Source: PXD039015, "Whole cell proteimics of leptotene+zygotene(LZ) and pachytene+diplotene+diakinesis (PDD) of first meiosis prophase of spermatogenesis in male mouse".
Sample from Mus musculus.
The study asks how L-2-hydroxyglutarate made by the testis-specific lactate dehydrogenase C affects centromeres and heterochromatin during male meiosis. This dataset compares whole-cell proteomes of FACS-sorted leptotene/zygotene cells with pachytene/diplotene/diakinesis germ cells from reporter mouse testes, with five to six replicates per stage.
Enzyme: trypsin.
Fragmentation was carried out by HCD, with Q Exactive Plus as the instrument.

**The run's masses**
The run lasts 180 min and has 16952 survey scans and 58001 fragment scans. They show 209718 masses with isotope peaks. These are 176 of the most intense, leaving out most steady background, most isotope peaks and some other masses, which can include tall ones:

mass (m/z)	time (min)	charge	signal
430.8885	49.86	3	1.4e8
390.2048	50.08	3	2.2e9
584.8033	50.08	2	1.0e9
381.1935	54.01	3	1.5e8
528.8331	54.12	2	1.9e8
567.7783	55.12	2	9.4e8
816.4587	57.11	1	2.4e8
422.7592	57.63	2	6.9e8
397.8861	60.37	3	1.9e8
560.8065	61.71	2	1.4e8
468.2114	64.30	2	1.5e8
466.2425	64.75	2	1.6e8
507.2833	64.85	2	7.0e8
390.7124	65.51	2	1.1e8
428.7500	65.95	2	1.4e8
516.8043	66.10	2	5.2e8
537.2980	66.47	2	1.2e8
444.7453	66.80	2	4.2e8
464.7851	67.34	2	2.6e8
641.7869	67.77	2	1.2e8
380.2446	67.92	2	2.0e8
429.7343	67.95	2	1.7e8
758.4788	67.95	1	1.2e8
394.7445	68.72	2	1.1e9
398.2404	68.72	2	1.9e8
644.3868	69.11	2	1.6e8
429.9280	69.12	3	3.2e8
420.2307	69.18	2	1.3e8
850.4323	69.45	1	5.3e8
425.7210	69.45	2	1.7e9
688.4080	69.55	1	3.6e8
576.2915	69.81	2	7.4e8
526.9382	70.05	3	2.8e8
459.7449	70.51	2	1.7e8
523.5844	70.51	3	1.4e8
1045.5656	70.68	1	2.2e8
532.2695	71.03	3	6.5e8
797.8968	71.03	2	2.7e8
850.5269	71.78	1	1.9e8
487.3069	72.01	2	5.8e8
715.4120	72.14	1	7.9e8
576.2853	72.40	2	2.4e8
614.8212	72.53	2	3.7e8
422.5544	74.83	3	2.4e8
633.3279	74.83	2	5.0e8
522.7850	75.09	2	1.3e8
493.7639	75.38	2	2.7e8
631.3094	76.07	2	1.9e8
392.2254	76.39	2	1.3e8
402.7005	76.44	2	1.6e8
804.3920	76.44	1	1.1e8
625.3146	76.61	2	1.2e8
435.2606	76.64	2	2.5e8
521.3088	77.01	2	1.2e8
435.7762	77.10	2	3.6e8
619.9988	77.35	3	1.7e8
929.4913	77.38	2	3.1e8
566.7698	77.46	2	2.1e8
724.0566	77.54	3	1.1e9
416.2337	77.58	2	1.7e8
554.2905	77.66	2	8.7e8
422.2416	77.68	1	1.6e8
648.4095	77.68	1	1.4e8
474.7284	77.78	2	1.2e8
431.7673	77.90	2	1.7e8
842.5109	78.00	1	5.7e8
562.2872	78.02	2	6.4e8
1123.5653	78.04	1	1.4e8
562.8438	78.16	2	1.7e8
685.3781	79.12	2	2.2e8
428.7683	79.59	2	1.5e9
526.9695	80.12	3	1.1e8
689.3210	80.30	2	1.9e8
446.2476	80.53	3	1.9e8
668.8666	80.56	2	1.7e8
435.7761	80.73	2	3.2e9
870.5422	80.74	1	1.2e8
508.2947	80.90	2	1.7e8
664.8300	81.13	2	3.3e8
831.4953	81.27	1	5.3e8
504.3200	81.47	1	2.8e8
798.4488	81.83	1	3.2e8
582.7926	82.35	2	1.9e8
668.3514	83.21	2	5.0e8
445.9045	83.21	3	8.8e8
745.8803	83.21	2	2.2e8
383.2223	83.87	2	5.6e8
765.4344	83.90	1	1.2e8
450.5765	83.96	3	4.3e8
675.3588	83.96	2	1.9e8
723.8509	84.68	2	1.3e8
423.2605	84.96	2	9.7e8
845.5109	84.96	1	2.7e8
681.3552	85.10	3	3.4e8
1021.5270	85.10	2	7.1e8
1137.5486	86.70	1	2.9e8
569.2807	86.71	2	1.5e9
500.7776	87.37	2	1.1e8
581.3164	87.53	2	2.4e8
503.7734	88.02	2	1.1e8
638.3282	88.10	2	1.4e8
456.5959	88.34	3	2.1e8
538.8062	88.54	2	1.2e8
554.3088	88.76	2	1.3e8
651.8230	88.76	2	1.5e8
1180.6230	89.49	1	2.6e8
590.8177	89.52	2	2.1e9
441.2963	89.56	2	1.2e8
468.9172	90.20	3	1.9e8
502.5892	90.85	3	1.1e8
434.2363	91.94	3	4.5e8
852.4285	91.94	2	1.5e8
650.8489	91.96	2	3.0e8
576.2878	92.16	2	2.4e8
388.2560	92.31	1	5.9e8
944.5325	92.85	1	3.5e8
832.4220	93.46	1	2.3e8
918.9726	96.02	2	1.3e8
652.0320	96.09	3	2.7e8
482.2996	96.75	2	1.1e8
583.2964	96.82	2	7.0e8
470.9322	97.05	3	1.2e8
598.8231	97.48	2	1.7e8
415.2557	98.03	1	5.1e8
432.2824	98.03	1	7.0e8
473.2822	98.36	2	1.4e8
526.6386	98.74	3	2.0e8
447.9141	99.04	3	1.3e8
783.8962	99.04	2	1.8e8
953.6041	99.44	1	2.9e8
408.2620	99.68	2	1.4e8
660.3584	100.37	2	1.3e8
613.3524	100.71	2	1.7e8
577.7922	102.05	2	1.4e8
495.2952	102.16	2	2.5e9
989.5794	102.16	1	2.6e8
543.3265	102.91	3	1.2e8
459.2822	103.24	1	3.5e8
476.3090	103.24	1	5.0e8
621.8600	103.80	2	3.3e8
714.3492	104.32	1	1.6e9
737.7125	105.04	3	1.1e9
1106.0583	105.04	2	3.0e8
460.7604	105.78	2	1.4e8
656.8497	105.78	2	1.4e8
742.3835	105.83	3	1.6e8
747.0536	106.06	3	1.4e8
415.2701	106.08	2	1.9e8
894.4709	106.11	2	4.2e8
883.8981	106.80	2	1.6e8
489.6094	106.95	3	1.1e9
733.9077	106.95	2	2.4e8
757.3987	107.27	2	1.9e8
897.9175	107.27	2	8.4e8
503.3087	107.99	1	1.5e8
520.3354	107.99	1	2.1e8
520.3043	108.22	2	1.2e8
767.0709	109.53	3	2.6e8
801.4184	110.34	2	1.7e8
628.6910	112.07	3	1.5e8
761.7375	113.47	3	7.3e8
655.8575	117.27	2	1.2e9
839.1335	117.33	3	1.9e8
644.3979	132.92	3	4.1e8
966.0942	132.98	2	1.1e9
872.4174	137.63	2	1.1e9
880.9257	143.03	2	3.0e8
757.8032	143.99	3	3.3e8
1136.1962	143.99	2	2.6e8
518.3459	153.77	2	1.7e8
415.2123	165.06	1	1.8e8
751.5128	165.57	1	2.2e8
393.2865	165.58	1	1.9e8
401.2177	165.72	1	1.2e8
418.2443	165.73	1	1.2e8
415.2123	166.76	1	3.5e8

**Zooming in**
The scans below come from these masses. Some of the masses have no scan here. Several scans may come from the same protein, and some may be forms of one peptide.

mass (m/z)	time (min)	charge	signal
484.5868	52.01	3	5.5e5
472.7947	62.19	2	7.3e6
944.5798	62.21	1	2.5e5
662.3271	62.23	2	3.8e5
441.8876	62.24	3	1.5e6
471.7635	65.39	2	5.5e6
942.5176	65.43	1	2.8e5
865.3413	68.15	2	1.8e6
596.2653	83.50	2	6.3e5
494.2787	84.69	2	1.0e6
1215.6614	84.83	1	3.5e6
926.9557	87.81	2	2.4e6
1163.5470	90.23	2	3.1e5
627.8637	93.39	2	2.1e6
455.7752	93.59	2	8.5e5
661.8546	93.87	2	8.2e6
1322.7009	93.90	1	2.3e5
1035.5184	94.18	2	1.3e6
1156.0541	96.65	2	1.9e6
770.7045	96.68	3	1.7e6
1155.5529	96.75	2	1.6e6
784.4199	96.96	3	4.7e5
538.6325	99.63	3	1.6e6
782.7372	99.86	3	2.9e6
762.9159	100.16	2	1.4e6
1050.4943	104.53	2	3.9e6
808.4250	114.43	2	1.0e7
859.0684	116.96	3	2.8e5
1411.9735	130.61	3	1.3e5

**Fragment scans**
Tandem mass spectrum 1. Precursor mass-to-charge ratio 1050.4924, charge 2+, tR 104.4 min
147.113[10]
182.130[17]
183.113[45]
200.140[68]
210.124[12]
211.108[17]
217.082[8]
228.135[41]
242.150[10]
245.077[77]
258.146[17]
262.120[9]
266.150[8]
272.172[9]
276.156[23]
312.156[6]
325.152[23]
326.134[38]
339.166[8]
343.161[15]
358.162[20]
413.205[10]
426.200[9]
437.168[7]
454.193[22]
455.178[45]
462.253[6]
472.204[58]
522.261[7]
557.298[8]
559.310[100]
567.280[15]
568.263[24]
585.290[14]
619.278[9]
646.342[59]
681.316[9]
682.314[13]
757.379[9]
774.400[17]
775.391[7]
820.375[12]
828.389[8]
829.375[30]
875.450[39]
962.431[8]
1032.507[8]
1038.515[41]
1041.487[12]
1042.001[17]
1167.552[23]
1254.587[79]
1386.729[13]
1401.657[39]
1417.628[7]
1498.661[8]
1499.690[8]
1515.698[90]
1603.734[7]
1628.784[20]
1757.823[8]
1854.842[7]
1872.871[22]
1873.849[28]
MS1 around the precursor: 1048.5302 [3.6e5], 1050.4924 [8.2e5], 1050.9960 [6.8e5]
First choice: QVDEINFSEYTQSPSVEK
ID confidence: 0.99
Source protein: Transcription initiation factor TFIID subunit 7-like (Taf7l, Q9D3R9)
Peaks accounted for: 147.11: y1, 200.14: a2, 210.12: b2-H2O, 211.11: b2-NH3, 217.08: SE internal, 228.14: b2, 245.08: DE internal, 258.15: y2-H2O, 262.12: NF internal, 276.16: y2, 325.15: b3-H2O, 326.13: b3-NH3, 343.16: b3, 358.16: DEI internal, 413.21: PSVE internal, 454.19: b4-H2O, 455.18: b4-NH3, 462.25: y4, 472.20: b4, 557.30: a5, 559.31: y5, 567.28: b5-H2O, 568.26: b5-NH3, 585.29: b5, 619.28: y11-NH3++, 646.34: y6, 681.32: b6-H2O, 757.38: y7-NH3, 774.40: y7, 828.39: b7-H2O, 829.38: b7-NH3, 875.45: y8, 1038.52: y9, 1041.49: p-H2O++, 1167.55: y10, 1254.59: y11, 1401.66: y12, 1498.66: y13-NH3, 1515.70: y13, 1628.78: y14, 1757.82: y15, 1854.84: y16-H2O

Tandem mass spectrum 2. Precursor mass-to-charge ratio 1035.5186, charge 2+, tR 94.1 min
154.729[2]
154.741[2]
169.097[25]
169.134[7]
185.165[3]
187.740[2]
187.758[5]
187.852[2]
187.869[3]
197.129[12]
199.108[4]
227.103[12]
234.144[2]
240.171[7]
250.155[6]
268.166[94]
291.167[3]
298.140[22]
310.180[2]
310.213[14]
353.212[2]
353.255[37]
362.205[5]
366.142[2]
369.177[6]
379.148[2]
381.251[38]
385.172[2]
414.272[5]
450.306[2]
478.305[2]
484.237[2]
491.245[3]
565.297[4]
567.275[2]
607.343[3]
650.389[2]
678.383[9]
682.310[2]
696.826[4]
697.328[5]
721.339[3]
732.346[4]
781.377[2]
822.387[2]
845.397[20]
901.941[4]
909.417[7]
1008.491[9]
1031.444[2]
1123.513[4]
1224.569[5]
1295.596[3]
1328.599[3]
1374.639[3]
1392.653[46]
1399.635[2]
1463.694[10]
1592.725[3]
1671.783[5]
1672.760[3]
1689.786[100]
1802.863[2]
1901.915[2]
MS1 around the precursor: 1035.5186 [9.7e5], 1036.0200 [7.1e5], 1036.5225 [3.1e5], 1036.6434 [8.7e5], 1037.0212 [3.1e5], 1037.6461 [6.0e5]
First choice: APVIPEAPATDVSTTEEAGSK
ID confidence: 0.99
Source protein: Transcription initiation factor TFIID subunit 7-like (Taf7l, Q9D3R9)
Peaks accounted for: 169.10: b2, 169.13: PV-CO internal, 197.13: PV internal, 199.11: PE-CO internal, 227.10: PE internal, 234.14: y2, 240.17: a3, 250.16: b3-H2O, 268.17: b3, 291.17: y3, 298.14: PEA internal, 310.21: PVI internal, 353.26: a4, 362.21: y4, 369.18: EAPA internal, 381.25: b4, 385.17: PATD internal, 450.31: a5, 478.31: b5, 484.24: PATDV internal, 491.25: y5, 567.28: PEAPAT internal, 607.34: b6, 650.39: a7, 678.38: b7, 696.83: y14++, 697.33: y14++ isotope, 721.34: y7, 732.35: y15++, 822.39: y8, 845.40: y17++, 901.94: y18++, 909.42: y9, 1008.49: y10, 1123.51: y11, 1224.57: y12, 1295.60: y13, 1374.64: y14-H2O, 1392.65: y14, 1463.69: y15, 1592.73: y16, 1671.78: y17-H2O, 1672.76: y17-NH3, 1689.79: y17, 1802.86: y18, 1901.92: y19

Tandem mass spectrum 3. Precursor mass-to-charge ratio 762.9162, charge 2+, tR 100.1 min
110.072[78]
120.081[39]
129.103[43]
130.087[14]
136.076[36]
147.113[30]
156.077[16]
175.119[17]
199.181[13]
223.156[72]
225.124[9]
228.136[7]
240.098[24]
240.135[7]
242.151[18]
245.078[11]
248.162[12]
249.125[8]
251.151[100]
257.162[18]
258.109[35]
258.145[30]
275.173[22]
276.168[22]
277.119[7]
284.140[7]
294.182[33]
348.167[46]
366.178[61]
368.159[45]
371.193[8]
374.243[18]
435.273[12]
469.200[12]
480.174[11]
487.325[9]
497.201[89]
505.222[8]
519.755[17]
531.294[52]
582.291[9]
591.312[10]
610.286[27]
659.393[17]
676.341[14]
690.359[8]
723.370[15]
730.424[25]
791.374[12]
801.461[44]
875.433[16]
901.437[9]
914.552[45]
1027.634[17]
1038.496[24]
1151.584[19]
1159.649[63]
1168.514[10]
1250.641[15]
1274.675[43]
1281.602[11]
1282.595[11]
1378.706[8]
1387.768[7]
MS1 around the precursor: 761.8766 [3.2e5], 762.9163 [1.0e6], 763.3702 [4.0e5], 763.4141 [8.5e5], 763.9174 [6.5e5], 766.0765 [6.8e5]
First choice: HLDPNLANYLVQK
ID confidence: 0.99
Source protein: Histone-lysine N-methyltransferase SUV39H1 (Suv39h1, O54864)
Peaks accounted for: 110.07: immonium H, 129.10: y1-H2O, 130.09: y1-NH3, 136.08: immonium Y, 147.11: y1, 223.16: a2, 228.14: NL internal, 251.15: b2, 257.16: y2-H2O, 258.15: y2-NH3, 275.17: y2, 348.17: b3-H2O, 366.18: b3, 374.24: y3, 487.33: y4, 519.76: b9++, 690.36: b6, 875.43: b8, 1038.50: b9, 1151.58: b10, 1159.65: y10, 1274.68: y11, 1378.71: b12, 1387.77: y12

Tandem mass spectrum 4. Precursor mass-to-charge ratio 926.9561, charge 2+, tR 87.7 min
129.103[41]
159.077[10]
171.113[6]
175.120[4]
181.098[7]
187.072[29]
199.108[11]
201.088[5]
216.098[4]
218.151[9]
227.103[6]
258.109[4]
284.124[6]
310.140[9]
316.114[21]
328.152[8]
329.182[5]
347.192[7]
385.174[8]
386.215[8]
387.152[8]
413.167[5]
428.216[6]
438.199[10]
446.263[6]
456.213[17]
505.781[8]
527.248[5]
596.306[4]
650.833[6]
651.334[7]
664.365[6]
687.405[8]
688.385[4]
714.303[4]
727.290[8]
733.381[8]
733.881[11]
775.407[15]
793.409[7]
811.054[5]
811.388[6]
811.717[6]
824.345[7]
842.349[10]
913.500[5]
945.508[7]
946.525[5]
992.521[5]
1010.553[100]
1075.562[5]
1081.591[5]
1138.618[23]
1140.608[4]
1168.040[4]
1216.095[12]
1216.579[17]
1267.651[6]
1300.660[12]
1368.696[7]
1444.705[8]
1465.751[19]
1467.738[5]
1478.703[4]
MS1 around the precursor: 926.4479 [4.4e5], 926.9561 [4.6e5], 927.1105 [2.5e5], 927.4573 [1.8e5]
First choice: GEEAPTEGAPPEGALVEAK selected as M+1
ID confidence: 0.99
Source protein: Transcription initiation factor TFIID subunit 7-like (Taf7l, Q9D3R9)
Peaks accounted for: 129.10: y1-H2O, 159.08: a2, 171.11: PT-CO internal, 181.10: PT-H2O internal, 187.07: b2, 199.11: PT internal, 201.09: EA internal, 218.15: y2, 227.10: PE internal, 258.11: EGA internal, 284.12: PEG internal, 310.14: PTE-H2O internal, 316.11: b3, 328.15: PTE internal, 329.18: y3-H2O, 347.19: y3, 385.17: PTEG internal, 387.15: b4, 446.26: y4, 456.21: PTEGA internal, 505.78: y10++, 687.41: y7, 714.30: b7, 733.38: y15++, 733.88: y15++ isotope, 824.35: b9-H2O, 842.35: b9, 913.50: y9, 1010.55: y10, 1081.59: y11, 1138.62: y12, 1267.65: y13, 1368.70: y14, 1465.75: y15

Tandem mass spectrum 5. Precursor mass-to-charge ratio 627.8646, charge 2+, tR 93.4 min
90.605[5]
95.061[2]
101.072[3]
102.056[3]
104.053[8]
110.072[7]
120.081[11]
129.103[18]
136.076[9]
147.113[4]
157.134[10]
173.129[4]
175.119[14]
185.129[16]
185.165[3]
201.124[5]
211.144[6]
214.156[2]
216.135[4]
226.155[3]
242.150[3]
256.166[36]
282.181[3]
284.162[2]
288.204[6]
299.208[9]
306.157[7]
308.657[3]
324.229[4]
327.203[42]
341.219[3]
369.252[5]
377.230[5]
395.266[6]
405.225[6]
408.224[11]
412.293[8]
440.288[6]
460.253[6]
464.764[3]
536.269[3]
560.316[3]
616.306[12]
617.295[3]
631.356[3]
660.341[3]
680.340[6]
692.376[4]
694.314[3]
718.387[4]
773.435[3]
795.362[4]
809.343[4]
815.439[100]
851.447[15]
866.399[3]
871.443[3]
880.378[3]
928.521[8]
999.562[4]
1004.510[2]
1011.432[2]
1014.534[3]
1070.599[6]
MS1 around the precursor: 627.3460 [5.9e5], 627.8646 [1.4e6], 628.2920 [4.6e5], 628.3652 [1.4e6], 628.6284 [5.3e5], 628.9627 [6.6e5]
First choice: ALAALPSAGSLQR
ID confidence: 0.98
Source protein: Protein scribble homolog (Scrib, Q80U72)
Peaks accounted for: 101.07: immonium Q, 157.13: a2, 173.13: SL-CO internal, 175.12: y1, 185.13: b2, 201.12: SL internal, 211.14: LP internal, 214.16: LQ-CO internal, 242.15: LQ internal, 256.17: b3, 282.18: ALP internal, 299.21: a4, 327.20: b4, 369.25: LAAL internal, 408.22: y8++, 412.29: a5, 440.29: b5, 464.76: y9++, 560.32: y5, 631.36: y6, 718.39: y7, 815.44: y8, 928.52: y9, 999.56: y10, 1070.60: y11

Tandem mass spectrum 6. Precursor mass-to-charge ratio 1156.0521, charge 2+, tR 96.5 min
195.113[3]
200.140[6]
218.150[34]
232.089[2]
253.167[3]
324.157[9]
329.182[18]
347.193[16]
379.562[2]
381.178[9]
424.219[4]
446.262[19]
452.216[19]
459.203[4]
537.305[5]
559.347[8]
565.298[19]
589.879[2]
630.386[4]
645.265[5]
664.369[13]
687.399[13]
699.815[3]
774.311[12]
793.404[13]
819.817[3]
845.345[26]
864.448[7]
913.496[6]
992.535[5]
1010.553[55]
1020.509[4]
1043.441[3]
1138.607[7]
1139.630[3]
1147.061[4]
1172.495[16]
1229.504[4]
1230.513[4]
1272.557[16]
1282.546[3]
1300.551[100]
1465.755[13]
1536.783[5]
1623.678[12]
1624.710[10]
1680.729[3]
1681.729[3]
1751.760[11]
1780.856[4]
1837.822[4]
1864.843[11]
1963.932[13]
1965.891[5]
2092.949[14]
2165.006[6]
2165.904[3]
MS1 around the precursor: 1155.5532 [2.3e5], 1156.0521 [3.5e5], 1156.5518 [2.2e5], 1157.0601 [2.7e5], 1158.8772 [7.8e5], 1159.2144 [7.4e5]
First choice: [Carbamyl]-MERGEEAPTEGAPPEGALVEAK
ID confidence: 0.70
Source protein: Transcription initiation factor TFIID subunit 7-like (Taf7l, Q9D3R9), if the peptide is right
Peaks accounted for: 200.14: y2-H2O, 218.15: y2, 324.16: PPE internal, 329.18: y3-H2O, 347.19: y3, 381.18: PPEG internal, 446.26: y4, 452.22: PPEGA internal, 559.35: y5, 565.30: PPEGAL internal, 630.39: y6, 687.40: y7, 699.82: b13++, 913.50: y9, 992.54: y10-H2O, 1010.55: y10, 1138.61: y12, 1147.06: p-H2O++, 1230.51: b11, 1465.76: y15, 1536.78: y16, 1624.71: b15, 1681.73: b16, 2165.01: b21

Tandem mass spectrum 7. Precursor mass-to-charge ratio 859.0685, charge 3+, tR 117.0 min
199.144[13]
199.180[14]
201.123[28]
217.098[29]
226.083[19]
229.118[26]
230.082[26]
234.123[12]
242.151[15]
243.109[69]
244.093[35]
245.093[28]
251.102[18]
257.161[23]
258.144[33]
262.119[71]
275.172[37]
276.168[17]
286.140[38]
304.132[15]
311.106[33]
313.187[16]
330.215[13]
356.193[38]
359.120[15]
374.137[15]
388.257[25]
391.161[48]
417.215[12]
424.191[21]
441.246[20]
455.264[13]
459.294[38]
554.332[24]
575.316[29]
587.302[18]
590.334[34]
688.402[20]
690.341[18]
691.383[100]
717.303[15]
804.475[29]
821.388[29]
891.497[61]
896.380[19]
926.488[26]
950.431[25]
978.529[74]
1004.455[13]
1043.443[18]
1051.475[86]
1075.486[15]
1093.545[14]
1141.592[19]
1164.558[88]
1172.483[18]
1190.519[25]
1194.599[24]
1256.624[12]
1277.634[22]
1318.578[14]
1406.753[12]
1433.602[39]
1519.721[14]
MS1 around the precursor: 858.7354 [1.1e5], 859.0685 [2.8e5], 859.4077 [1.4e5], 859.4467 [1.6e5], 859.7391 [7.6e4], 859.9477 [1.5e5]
First choice: FNEFSLHEADQDYSSITMAIQK selected as M+1
ID confidence: 0.99
Source protein: Transcription initiation factor TFIID subunit 7-like (Taf7l, Q9D3R9)
Peaks accounted for: 201.12: SL internal, 226.08: NE-H2O internal, 234.12: a2, 242.15: IQ internal, 244.09: NE internal, 245.09: b2-NH3, 251.10: YS internal, 257.16: y2-H2O, 258.14: y2-NH3, 262.12: b2, 275.17: y2, 304.13: TMA internal, 313.19: AIQ internal, 359.12: DQD internal, 374.14: b3-NH3, 388.26: y3, 391.16: b3, 417.22: ITMA internal, 459.29: y4, 590.33: y5, 691.38: y6, 717.30: b12++, 804.48: y7, 891.50: y8, 978.53: y9, 1004.46: b8, 1075.49: b9, 1141.59: y10, 1190.52: b10, 1256.62: y11, 1318.58: b11, 1433.60: b12

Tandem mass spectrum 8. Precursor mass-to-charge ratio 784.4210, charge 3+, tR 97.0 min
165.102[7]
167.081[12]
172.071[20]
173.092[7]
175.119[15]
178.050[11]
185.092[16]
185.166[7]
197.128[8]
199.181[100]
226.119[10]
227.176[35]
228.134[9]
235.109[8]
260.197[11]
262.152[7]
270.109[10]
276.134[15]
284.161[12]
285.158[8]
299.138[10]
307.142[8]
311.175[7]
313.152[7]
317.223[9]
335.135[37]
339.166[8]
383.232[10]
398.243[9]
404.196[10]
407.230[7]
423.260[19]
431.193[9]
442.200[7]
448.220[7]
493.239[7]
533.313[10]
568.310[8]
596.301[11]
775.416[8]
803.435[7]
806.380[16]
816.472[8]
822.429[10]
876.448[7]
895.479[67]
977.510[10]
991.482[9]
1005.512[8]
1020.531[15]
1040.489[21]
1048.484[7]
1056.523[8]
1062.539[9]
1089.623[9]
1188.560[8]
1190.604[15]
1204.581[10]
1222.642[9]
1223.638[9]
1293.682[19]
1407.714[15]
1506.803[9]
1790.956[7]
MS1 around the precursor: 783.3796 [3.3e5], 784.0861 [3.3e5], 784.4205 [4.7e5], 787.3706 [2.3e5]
First choice: LINGYPSVVNADNKNTQVYLK selected as M+1
ID confidence: 0.99
Source protein: PAX3- and PAX7-binding protein 1 (Paxbp1, P58501)
Peaks accounted for: 199.18: a2, 227.18: b2, 260.20: y2, 284.16: PSV internal, 285.16: ING internal, 335.14: NGY internal, 383.23: PSVV internal, 398.24: b4, 423.26: y3, 448.22: INGY internal, 568.31: PSVVNA internal, 803.44: y14++, 895.48: y16++, 1005.51: y18++, 1062.54: y19++, 1222.64: y10, 1223.64: y10 isotope, 1293.68: y11, 1407.71: y12, 1506.80: y13

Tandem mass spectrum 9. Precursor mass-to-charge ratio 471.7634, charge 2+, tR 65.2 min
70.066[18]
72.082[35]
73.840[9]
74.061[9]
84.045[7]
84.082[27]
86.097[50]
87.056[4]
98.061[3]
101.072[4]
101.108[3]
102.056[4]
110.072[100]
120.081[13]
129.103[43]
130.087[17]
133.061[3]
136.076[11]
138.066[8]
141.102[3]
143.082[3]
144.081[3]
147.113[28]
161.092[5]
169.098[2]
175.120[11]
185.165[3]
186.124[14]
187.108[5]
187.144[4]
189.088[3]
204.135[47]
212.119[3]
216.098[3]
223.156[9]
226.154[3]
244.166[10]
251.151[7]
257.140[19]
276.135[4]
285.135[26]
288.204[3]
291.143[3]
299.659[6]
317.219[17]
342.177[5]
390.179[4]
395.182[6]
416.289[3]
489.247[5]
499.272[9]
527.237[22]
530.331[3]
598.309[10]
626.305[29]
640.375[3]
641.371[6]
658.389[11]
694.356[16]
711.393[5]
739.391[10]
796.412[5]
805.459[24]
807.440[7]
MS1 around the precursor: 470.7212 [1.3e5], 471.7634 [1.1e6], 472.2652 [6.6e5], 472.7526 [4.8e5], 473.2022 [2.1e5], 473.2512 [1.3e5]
First choice: HFQNVLGK
ID confidence: 0.99
Source protein: Transcription initiation factor TFIID subunit 7-like (Taf7l, Q9D3R9)
Peaks accounted for: 72.08: immonium V, 84.05: immonium Q-NH3, 84.08: immonium K-NH3, 86.10: immonium L/I, 87.06: immonium N, 101.07: immonium Q, 101.11: immonium K, 110.07: immonium H, 120.08: immonium F, 129.10: y1-H2O, 130.09: y1-NH3, 147.11: y1, 186.12: y2-H2O, 187.11: y2-NH3, 204.14: y2, 257.14: a2, 276.14: FQ internal, 285.14: b2, 317.22: y3, 342.18: QNV internal, 390.18: FQN internal, 395.18: b3-H2O, 416.29: y4, 489.25: FQNV internal, 527.24: b4, 530.33: y5, 598.31: a5, 626.31: b5, 658.39: y6, 711.39: a6, 739.39: b6, 796.41: b7, 805.46: y7

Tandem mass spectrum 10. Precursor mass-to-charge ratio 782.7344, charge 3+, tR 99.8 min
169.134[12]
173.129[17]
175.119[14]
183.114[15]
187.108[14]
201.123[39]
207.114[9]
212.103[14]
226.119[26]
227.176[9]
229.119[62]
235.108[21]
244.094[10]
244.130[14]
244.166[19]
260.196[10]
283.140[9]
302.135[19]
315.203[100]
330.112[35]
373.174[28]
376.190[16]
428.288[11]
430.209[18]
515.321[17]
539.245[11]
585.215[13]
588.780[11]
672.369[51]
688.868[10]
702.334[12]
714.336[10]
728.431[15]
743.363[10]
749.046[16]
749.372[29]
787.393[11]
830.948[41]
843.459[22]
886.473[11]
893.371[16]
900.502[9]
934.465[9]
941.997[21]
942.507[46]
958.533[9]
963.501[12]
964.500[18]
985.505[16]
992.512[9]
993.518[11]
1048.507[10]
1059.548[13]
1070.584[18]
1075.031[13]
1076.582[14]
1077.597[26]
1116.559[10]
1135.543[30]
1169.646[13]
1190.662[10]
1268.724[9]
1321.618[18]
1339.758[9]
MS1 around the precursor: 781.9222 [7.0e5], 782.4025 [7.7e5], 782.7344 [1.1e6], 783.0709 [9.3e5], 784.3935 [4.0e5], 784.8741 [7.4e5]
First choice: IDFSPDGHHAVVQVDNVSLPAK selected as M+1
ID confidence: 0.99
Source protein: Transcription initiation factor TFIID subunit 7-like (Taf7l, Q9D3R9)
Peaks accounted for: 201.12: a2, 229.12: b2, 315.20: y3, 376.19: b3, 428.29: y4, 515.32: y5, 539.25: b10++, 588.78: b11++, 702.33: b13++, 728.43: y7, 743.36: b14-NH3++, 843.46: y8, 942.00: y18++, 985.51: y19++, 1070.58: y10, 1116.56: y21++, 1169.65: y11, 1268.72: y12, 1339.76: y13

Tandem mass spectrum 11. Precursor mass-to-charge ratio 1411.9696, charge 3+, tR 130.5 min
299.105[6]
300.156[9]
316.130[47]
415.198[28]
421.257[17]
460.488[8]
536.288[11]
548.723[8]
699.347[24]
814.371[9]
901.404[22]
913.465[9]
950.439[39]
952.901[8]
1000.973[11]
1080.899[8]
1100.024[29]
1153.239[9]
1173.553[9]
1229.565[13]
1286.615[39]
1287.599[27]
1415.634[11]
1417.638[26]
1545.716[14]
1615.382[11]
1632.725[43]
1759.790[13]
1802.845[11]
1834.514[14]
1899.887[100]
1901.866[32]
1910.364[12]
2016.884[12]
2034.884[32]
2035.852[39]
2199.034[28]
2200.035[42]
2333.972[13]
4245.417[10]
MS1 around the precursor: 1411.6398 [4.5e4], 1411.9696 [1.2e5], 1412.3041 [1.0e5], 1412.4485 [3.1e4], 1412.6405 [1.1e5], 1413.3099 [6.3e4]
First choice: WEVVDDDDAKEIESQ[Deamidated]GSMPTTPGISQMGGASLSDYDVFR
ID confidence: 0.55
Other possibilities: WEVVDDDDAKEIESQGSMPTTPGISQMGGASLSDYDVFR selected as M+1 - 0.30
The 1 Da shift has two readings: isotope or deamidation.
Source protein: Transcription initiation factor TFIID subunit 7-like (Taf7l, Q9D3R9), if the peptide is right
Peaks accounted for under the best match: 300.16: PTT internal, 316.13: b2, 415.20: b3, 421.26: y3, 536.29: y4, 699.35: y5, 814.37: y6, 901.40: y7, 950.44: y18++, 952.90: b17++, 1000.97: y19++, 1100.02: y21++, 1229.57: y11, 1286.62: y12, 1415.63: b12, 1417.64: y13, 1545.72: y14, 1632.73: y15, 1759.79: b34-NH3++, 1802.85: y17, 1899.89: y18, 1901.87: y36-NH3++, 1910.36: y36++, 2035.85: b18, 2199.03: y21, 2200.04: y21 isotope

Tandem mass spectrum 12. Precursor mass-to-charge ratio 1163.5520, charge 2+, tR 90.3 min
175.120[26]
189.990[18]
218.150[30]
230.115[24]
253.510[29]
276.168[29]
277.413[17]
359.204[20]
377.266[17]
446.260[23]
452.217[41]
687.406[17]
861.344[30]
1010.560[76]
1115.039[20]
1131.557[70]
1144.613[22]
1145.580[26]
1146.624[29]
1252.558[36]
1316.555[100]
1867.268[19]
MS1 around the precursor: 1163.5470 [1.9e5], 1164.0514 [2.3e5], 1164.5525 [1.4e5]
First choice: [Acetyl]-M[Oxidation]ERGEEAPTEGAPPEGALVEAK
ID confidence: 0.60
Source protein: Transcription initiation factor TFIID subunit 7-like (Taf7l, Q9D3R9), if the peptide is right
Peaks accounted for: 218.15: y2, 446.26: y4, 452.22: PPEGA internal, 687.41: y7, 861.34: b7, 1010.56: y10, 1131.56: p-CH4SO++, 1316.56: b12

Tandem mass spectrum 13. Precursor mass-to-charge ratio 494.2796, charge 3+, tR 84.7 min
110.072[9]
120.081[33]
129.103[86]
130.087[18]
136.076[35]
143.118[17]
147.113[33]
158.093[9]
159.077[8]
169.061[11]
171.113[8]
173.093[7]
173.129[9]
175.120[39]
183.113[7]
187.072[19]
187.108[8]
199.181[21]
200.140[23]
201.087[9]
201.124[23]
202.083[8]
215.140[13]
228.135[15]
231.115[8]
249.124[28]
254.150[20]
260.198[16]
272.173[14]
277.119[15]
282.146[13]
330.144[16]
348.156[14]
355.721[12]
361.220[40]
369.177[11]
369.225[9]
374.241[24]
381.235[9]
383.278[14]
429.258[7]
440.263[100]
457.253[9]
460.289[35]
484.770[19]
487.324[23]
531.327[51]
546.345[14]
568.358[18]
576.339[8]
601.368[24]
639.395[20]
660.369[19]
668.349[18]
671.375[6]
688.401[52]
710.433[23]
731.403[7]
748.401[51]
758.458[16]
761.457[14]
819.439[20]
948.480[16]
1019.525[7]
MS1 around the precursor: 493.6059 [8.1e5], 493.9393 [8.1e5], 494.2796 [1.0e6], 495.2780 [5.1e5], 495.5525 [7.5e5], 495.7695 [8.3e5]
First choice: RLLYSDAEAVSVR selected as M+2
ID confidence: 0.90
Source protein: Transcription initiation factor TFIID subunit 7-like (Taf7l, Q9D3R9)
Peaks accounted for: 136.08: immonium Y, 158.09: y1-NH3, 175.12: y1, 361.22: y3, 383.28: b3, 460.29: y4, 531.33: y5, 546.35: b4, 660.37: y6, 731.40: y7, 748.40: b6, 819.44: b7, 948.48: b8, 1019.53: b9

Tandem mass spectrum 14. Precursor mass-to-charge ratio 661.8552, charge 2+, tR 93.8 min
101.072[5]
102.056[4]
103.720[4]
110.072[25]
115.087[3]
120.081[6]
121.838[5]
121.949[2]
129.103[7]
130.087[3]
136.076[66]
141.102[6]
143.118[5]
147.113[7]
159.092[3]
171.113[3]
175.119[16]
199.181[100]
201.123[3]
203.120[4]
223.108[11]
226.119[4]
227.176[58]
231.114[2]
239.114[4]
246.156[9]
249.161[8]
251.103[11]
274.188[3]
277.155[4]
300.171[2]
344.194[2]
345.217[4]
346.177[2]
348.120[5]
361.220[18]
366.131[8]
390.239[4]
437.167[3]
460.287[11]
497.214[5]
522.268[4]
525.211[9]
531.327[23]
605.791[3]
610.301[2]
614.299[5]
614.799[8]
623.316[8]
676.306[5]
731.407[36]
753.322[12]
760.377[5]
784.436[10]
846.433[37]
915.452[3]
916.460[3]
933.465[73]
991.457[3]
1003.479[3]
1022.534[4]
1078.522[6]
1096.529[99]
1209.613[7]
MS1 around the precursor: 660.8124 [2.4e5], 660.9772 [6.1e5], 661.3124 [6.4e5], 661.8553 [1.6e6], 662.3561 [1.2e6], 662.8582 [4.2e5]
First choice: LLYSDAEAVSVR
ID confidence: 0.99
Source protein: Transcription initiation factor TFIID subunit 7-like (Taf7l, Q9D3R9)
Peaks accounted for: 102.06: immonium E, 136.08: immonium Y, 143.12: AV-CO internal, 171.11: AV internal, 175.12: y1, 199.18: a2, 223.11: YS-CO internal, 227.18: b2, 249.16: LY-CO internal, 251.10: YS internal, 274.19: y2, 277.16: LY internal, 344.19: y3-NH3, 348.12: YSD-H2O internal, 361.22: y3, 366.13: YSD internal, 390.24: b3, 437.17: YSDA internal, 460.29: y4, 531.33: y5, 731.41: y7, 846.43: y8, 915.45: y9-H2O, 916.46: y9-H2O isotope, 933.47: y9, 1078.52: y10-H2O, 1096.53: y10, 1209.61: y11

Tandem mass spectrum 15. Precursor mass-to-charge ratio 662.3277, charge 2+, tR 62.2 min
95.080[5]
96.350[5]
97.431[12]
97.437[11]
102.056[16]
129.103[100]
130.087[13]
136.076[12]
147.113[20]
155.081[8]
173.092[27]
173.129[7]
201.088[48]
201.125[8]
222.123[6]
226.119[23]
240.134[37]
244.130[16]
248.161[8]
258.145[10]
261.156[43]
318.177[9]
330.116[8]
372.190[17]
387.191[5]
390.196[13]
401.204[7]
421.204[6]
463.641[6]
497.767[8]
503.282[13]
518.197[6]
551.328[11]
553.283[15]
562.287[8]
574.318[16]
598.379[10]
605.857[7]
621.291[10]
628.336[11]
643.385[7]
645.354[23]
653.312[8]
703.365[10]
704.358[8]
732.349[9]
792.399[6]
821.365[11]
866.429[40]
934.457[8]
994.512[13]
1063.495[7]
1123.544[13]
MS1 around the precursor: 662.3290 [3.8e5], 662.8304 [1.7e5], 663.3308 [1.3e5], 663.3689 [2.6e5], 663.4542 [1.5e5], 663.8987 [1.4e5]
First choice: AEEKYEALENK
ID confidence: 0.99
Source protein: Structural maintenance of chromosomes protein 2 (Smc2, Q8CG48)
Peaks accounted for: 102.06: immonium E, 129.10: y1-H2O, 130.09: y1-NH3, 136.08: immonium Y, 147.11: y1, 173.09: a2, 201.09: b2, 240.13: EK-H2O internal, 244.13: y2-NH3, 258.15: EK internal, 261.16: y2, 372.19: y3-H2O, 387.19: EEK internal, 390.20: y3, 497.77: y8++, 503.28: y4, 553.28: y9-H2O++, 562.29: y9++, 574.32: y5, 621.29: b5, 653.31: p-H2O++, 703.37: y6, 821.37: b7, 866.43: y7, 934.46: b8, 994.51: y8, 1063.50: b9

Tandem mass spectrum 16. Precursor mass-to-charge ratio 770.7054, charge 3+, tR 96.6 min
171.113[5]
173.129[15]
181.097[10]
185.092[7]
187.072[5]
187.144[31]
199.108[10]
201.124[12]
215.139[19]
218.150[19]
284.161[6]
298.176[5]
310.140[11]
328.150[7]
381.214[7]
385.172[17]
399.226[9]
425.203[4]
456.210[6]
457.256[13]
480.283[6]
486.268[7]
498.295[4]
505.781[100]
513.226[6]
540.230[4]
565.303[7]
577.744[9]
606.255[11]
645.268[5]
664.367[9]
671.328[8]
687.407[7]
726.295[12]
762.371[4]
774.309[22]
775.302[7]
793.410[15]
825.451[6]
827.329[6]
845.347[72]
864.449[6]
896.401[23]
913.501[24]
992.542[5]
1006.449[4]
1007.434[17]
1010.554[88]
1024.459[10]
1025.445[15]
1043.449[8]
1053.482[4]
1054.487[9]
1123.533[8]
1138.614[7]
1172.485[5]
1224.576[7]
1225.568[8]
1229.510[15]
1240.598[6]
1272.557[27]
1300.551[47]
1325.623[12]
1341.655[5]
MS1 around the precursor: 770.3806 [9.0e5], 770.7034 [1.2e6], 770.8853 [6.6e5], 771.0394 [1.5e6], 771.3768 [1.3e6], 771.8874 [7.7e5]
First choice: [Acetyl]-MERGEEAPTEGAPPEGALVEAK
ID confidence: 0.90
Source protein: Transcription initiation factor TFIID subunit 7-like (Taf7l, Q9D3R9)
Peaks accounted for: 171.11: PT-CO internal, 181.10: PT-H2O internal, 187.07: GE internal, 199.11: PT internal, 201.12: y2-NH3, 218.15: y2, 310.14: PTE-H2O internal, 328.15: PTE internal, 385.17: PTEG internal, 456.21: PTEGA internal, 457.26: y9++, 505.78: y10++, 513.23: b9-H2O++, 565.30: PPEGAL internal, 577.74: b10-H2O++, 606.26: b11-H2O++, 645.27: b5, 687.41: y7, 774.31: b6, 827.33: b7-H2O, 845.35: b7, 913.50: y9, 992.54: y10-H2O, 1010.55: y10, 1025.45: b9-H2O, 1043.45: b9, 1138.61: y12, 1172.49: b10, 1229.51: b11, 1272.56: a12, 1300.55: b12

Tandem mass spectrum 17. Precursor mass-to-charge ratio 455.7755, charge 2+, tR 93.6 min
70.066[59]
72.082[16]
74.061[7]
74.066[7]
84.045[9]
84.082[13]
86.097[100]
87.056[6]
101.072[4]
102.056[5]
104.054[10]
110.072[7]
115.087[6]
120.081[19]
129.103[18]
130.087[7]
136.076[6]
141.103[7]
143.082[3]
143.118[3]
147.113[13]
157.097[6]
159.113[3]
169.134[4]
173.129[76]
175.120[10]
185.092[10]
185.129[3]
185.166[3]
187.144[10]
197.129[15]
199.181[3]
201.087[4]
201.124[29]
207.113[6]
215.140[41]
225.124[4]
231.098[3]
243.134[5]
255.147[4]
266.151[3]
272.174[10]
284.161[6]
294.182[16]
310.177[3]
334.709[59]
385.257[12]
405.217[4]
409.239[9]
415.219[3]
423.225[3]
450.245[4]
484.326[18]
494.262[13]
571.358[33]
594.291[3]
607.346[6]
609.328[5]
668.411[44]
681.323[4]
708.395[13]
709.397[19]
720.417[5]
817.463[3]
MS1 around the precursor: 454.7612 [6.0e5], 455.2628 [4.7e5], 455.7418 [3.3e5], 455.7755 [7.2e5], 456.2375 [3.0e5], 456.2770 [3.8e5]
First choice: ELPSVLPR
ID confidence: 0.99
Source protein: FIGNL1-interacting regulator of recombination and mitosis (Firrm, Q3TQQ9)
Peaks accounted for: 70.07: immonium P, 72.08: immonium V, 84.05: immonium E-H2O, 86.10: immonium L/I, 102.06: a1, 157.10: PS-CO internal, 175.12: y1, 185.09: PS internal, 215.14: a2, 225.12: b2-H2O, 243.13: b2, 255.15: y2-NH3, 266.15: PSV-H2O internal, 272.17: y2, 284.16: PSV internal, 334.71: y6++, 385.26: y3, 484.33: y4, 571.36: y5, 668.41: y6
Likely also present: SLTIAEFK/2 at m/z 454.76, with 147.11: y1, 201.12: b2, 294.18: y2, 423.23: y3, 494.26: y4, 607.35: y5, 708.40: y6

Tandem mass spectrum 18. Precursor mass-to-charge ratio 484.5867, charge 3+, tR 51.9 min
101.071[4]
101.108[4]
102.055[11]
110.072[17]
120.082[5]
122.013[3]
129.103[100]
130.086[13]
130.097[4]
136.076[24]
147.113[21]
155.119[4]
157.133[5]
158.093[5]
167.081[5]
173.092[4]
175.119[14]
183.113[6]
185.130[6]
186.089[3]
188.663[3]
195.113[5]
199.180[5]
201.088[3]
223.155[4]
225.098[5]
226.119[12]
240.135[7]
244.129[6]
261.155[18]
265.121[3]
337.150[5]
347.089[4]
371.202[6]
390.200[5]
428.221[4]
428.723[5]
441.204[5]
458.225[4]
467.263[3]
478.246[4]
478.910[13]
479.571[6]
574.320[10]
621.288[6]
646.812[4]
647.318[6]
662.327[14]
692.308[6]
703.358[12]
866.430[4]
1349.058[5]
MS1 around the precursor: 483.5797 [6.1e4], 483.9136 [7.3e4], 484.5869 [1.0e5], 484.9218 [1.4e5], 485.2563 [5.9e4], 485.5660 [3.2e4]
Against scan 15, this peptide measures about 128.10 Da heavier. The peaks in common include that scan's y1, y2, y3, y5, y6 and y7.
First choice: KAEEKYEALENK
ID confidence: 0.99
Source protein: Structural maintenance of chromosomes protein 2 (Smc2, Q8CG48)
Peaks accounted for: 101.11: a1, 102.06: immonium E, 129.10: y1-H2O, 130.09: y1-NH3, 136.08: immonium Y, 147.11: y1, 183.11: b2-NH3, 244.13: y2-NH3, 261.16: y2, 390.20: y3, 441.20: b4-NH3, 458.23: b4, 478.91: p-NH3+++, 574.32: y5, 662.33: y11++, 703.36: y6, 866.43: y7

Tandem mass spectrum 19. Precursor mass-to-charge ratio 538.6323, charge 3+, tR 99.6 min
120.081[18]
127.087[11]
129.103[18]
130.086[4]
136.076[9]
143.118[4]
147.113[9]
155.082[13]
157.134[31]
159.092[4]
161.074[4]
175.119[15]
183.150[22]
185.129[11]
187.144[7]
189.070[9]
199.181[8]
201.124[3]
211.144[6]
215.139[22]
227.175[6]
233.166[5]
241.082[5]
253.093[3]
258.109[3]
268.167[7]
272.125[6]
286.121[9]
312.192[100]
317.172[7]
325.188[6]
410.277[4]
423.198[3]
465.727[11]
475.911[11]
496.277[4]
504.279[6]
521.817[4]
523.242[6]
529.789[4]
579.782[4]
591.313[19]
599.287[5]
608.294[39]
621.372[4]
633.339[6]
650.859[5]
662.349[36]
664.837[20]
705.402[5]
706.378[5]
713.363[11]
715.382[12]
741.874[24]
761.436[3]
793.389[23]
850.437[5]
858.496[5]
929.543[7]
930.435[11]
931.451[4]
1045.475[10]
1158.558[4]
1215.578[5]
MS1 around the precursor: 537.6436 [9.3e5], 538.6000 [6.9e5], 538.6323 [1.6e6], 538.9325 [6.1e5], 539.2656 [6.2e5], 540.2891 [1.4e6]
First choice: ALEEELAGLKNVAEK
ID confidence: 0.90
Source protein: Structural maintenance of chromosomes protein 2 (Smc2, Q8CG48)
Peaks accounted for: 129.10: y1-H2O, 130.09: y1-NH3, 147.11: y1, 157.13: a2, 185.13: b2, 521.82: y10++, 650.86: y12++, 706.38: y13-H2O++, 715.38: y13++, 929.54: y9
Likely also present: MGPLGLDHMASSIER/3 at m/z 538.60, with 175.12: y1, 189.07: b2, 286.12: b3, 504.28: y4, 591.31: y5, 662.35: y6, 793.39: y7, 1045.48: y9, 1158.56: y10, 1215.58: y11

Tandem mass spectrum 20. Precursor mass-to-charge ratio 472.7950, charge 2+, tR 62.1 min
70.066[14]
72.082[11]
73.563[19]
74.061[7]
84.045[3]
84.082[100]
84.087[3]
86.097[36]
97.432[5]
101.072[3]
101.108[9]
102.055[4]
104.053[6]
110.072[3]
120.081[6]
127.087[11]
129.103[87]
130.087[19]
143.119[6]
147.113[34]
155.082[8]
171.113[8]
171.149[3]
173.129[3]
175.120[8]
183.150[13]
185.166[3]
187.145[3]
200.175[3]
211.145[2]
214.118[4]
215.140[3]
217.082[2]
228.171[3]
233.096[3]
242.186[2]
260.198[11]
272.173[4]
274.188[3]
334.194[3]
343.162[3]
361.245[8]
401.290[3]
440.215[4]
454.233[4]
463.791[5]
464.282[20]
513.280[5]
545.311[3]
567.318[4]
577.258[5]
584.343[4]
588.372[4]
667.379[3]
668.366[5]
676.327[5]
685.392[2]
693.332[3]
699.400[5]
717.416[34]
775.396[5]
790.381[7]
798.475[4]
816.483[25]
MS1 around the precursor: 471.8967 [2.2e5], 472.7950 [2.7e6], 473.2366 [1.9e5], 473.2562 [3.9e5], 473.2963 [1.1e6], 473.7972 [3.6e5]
First choice: KVENLTLK
ID confidence: 0.99
Source protein: Transcription initiation factor TFIID subunit 7-like (Taf7l, Q9D3R9)
Peaks accounted for: 72.08: immonium V, 74.06: immonium T, 84.05: immonium E-H2O, 84.08: immonium K-NH3, 86.10: immonium L/I, 101.11: a1, 102.06: immonium E, 129.10: y1-H2O, 130.09: y1-NH3, 147.11: y1, 200.18: a2, 211.15: b2-NH3, 228.17: b2, 242.19: y2-H2O, 260.20: y2, 334.19: b6-H2O++, 343.16: VEN internal, 361.25: y3, 454.23: b4-NH3, 463.79: p-H2O++, 464.28: p-NH3++, 567.32: b5-NH3, 584.34: b5, 588.37: y5, 667.38: b6-H2O, 668.37: b6-NH3, 685.39: b6, 699.40: y6-H2O, 717.42: y6, 798.48: b7, 816.48: y7

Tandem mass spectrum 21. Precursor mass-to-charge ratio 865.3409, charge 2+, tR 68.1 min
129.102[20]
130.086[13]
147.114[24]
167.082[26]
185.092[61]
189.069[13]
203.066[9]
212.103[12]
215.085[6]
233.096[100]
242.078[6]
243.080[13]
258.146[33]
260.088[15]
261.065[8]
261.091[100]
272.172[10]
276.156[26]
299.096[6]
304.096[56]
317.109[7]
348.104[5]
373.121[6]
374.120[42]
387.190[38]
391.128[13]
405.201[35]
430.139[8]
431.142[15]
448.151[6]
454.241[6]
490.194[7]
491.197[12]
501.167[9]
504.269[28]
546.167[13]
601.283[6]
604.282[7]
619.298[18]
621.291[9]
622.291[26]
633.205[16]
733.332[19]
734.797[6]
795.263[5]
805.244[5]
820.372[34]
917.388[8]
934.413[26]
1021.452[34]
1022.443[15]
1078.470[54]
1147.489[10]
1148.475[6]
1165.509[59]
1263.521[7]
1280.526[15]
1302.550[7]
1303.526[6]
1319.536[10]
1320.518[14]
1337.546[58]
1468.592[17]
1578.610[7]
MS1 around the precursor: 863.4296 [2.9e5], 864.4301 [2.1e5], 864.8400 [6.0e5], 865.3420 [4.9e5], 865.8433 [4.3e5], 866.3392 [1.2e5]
First choice: EMMGDSGSNSNDVEEK selected as M+1
ID confidence: 0.99
Source protein: Transcription initiation factor TFIID subunit 7-like (Taf7l, Q9D3R9)
Peaks accounted for: 129.10: y1-H2O, 130.09: y1-NH3, 147.11: y1, 189.07: MG internal, 203.07: DS internal, 233.10: a2, 242.08: GDS-H2O internal, 243.08: b2-H2O, 258.15: y2-H2O, 260.09: GDS internal, 261.09: b2, 276.16: y2, 304.10: MGD internal, 317.11: SND internal, 374.12: b3-H2O, 387.19: y3-H2O, 391.13: MGDS internal, 405.20: y3, 431.14: b4-H2O, 504.27: y4, 546.17: b5-H2O, 601.28: y5-H2O, 619.30: y5, 633.21: b6-H2O, 733.33: y6, 734.80: y14++, 795.26: b8, 820.37: y7, 917.39: y8-NH3, 934.41: y8, 1021.45: y9, 1078.47: y10, 1147.49: y11-H2O, 1148.48: y11-NH3, 1165.51: y11, 1263.52: y12-NH3, 1280.53: y12, 1319.54: y13-H2O, 1320.52: y13-NH3, 1337.55: y13, 1468.59: y14

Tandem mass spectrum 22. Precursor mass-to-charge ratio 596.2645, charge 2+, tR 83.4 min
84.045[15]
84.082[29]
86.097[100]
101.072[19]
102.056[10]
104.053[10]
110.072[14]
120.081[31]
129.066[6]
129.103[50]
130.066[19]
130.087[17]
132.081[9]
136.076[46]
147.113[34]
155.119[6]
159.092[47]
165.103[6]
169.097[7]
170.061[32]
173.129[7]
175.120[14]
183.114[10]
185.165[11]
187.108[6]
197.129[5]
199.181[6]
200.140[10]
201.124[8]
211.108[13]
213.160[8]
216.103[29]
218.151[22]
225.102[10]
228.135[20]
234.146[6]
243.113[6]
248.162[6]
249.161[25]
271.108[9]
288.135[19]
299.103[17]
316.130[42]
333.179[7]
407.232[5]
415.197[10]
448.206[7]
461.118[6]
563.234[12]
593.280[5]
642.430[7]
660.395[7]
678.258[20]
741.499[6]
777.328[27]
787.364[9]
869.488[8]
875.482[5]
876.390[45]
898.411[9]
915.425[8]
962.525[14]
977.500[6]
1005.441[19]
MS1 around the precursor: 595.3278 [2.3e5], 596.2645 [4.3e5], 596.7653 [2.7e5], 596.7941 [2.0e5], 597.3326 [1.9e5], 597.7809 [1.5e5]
First choice: WEVVDDDDAK
ID confidence: 0.99
Source protein: Transcription initiation factor TFIID subunit 7-like (Taf7l, Q9D3R9)
Peaks accounted for: 84.05: immonium E-H2O, 84.08: immonium K-NH3, 102.06: immonium E, 129.10: y1-H2O, 130.09: y1-NH3, 147.11: y1, 159.09: immonium W, 200.14: y2-H2O, 201.12: y2-NH3, 218.15: y2, 288.14: a2, 316.13: b2, 333.18: y3, 415.20: b3, 448.21: y4, 461.12: DDDD internal, 563.23: y5, 678.26: y6, 777.33: y7, 876.39: y8, 1005.44: y9

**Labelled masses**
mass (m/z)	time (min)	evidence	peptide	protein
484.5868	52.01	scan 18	KAEEKYEALENK	Smc2
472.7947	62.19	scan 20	KVENLTLK	Taf7l
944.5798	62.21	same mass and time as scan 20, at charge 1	KVENLTLK	Taf7l
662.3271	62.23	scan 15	AEEKYEALENK	Smc2
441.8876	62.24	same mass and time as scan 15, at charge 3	AEEKYEALENK	Smc2
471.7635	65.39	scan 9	HFQNVLGK	Taf7l
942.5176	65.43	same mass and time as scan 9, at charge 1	HFQNVLGK	Taf7l
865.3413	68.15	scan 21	EMMGDSGSNSNDVEEK selected as M+1	Taf7l
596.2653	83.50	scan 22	WEVVDDDDAK	Taf7l
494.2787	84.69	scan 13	RLLYSDAEAVSVR selected as M+2	Taf7l
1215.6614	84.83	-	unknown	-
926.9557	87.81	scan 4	GEEAPTEGAPPEGALVEAK selected as M+1	Taf7l
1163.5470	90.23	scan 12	[Acetyl]-M[Oxidation]ERGEEAPTEGAPPEGALVEAK (uncertain)	Taf7l, if the peptide is right
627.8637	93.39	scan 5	ALAALPSAGSLQR	Scrib
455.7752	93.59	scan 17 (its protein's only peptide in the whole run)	ELPSVLPR	Firrm (rests on one peptide)
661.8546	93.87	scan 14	LLYSDAEAVSVR	Taf7l
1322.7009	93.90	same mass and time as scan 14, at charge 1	LLYSDAEAVSVR	Taf7l
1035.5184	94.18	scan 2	APVIPEAPATDVSTTEEAGSK	Taf7l
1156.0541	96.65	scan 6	[Carbamyl]-MERGEEAPTEGAPPEGALVEAK (uncertain)	Taf7l, if the peptide is right
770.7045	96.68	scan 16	[Acetyl]-MERGEEAPTEGAPPEGALVEAK	Taf7l
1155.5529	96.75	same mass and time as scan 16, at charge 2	[Acetyl]-MERGEEAPTEGAPPEGALVEAK	Taf7l
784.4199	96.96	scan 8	LINGYPSVVNADNKNTQVYLK selected as M+1	Paxbp1
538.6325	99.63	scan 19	ALEEELAGLKNVAEK	Smc2
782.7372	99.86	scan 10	IDFSPDGHHAVVQVDNVSLPAK selected as M+1	Taf7l
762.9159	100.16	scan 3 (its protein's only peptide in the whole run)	HLDPNLANYLVQK	Suv39h1 (rests on one peptide)
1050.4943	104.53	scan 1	QVDEINFSEYTQSPSVEK	Taf7l
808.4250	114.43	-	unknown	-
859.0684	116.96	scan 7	FNEFSLHEADQDYSSITMAIQK selected as M+1	Taf7l
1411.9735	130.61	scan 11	WEVVDDDDAKEIESQ[Deamidated]GSMPTTPGISQMGGASLSDYDVFR (uncertain)	Taf7l, if the peptide is right

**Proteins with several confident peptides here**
- Scans 1, 2, 4, 7, 9, 10, 13, 14, 16, 20, 21 and 22: 12 peptides of Transcription initiation factor TFIID subunit 7-like (Taf7l, Q9D3R9). These scans cover residues 1-43, 139-160, 255-272, 276-298, 328-343, 384-405, 430-437 and 439-446 of its 471 residues. Scans 6, 11 and 12 may belong here too.
- Scans 15, 18 and 19: 3 peptides of Structural maintenance of chromosomes protein 2 (Smc2, Q8CG48). These scans cover residues 697-711 and 768-779 of its 1191 residues.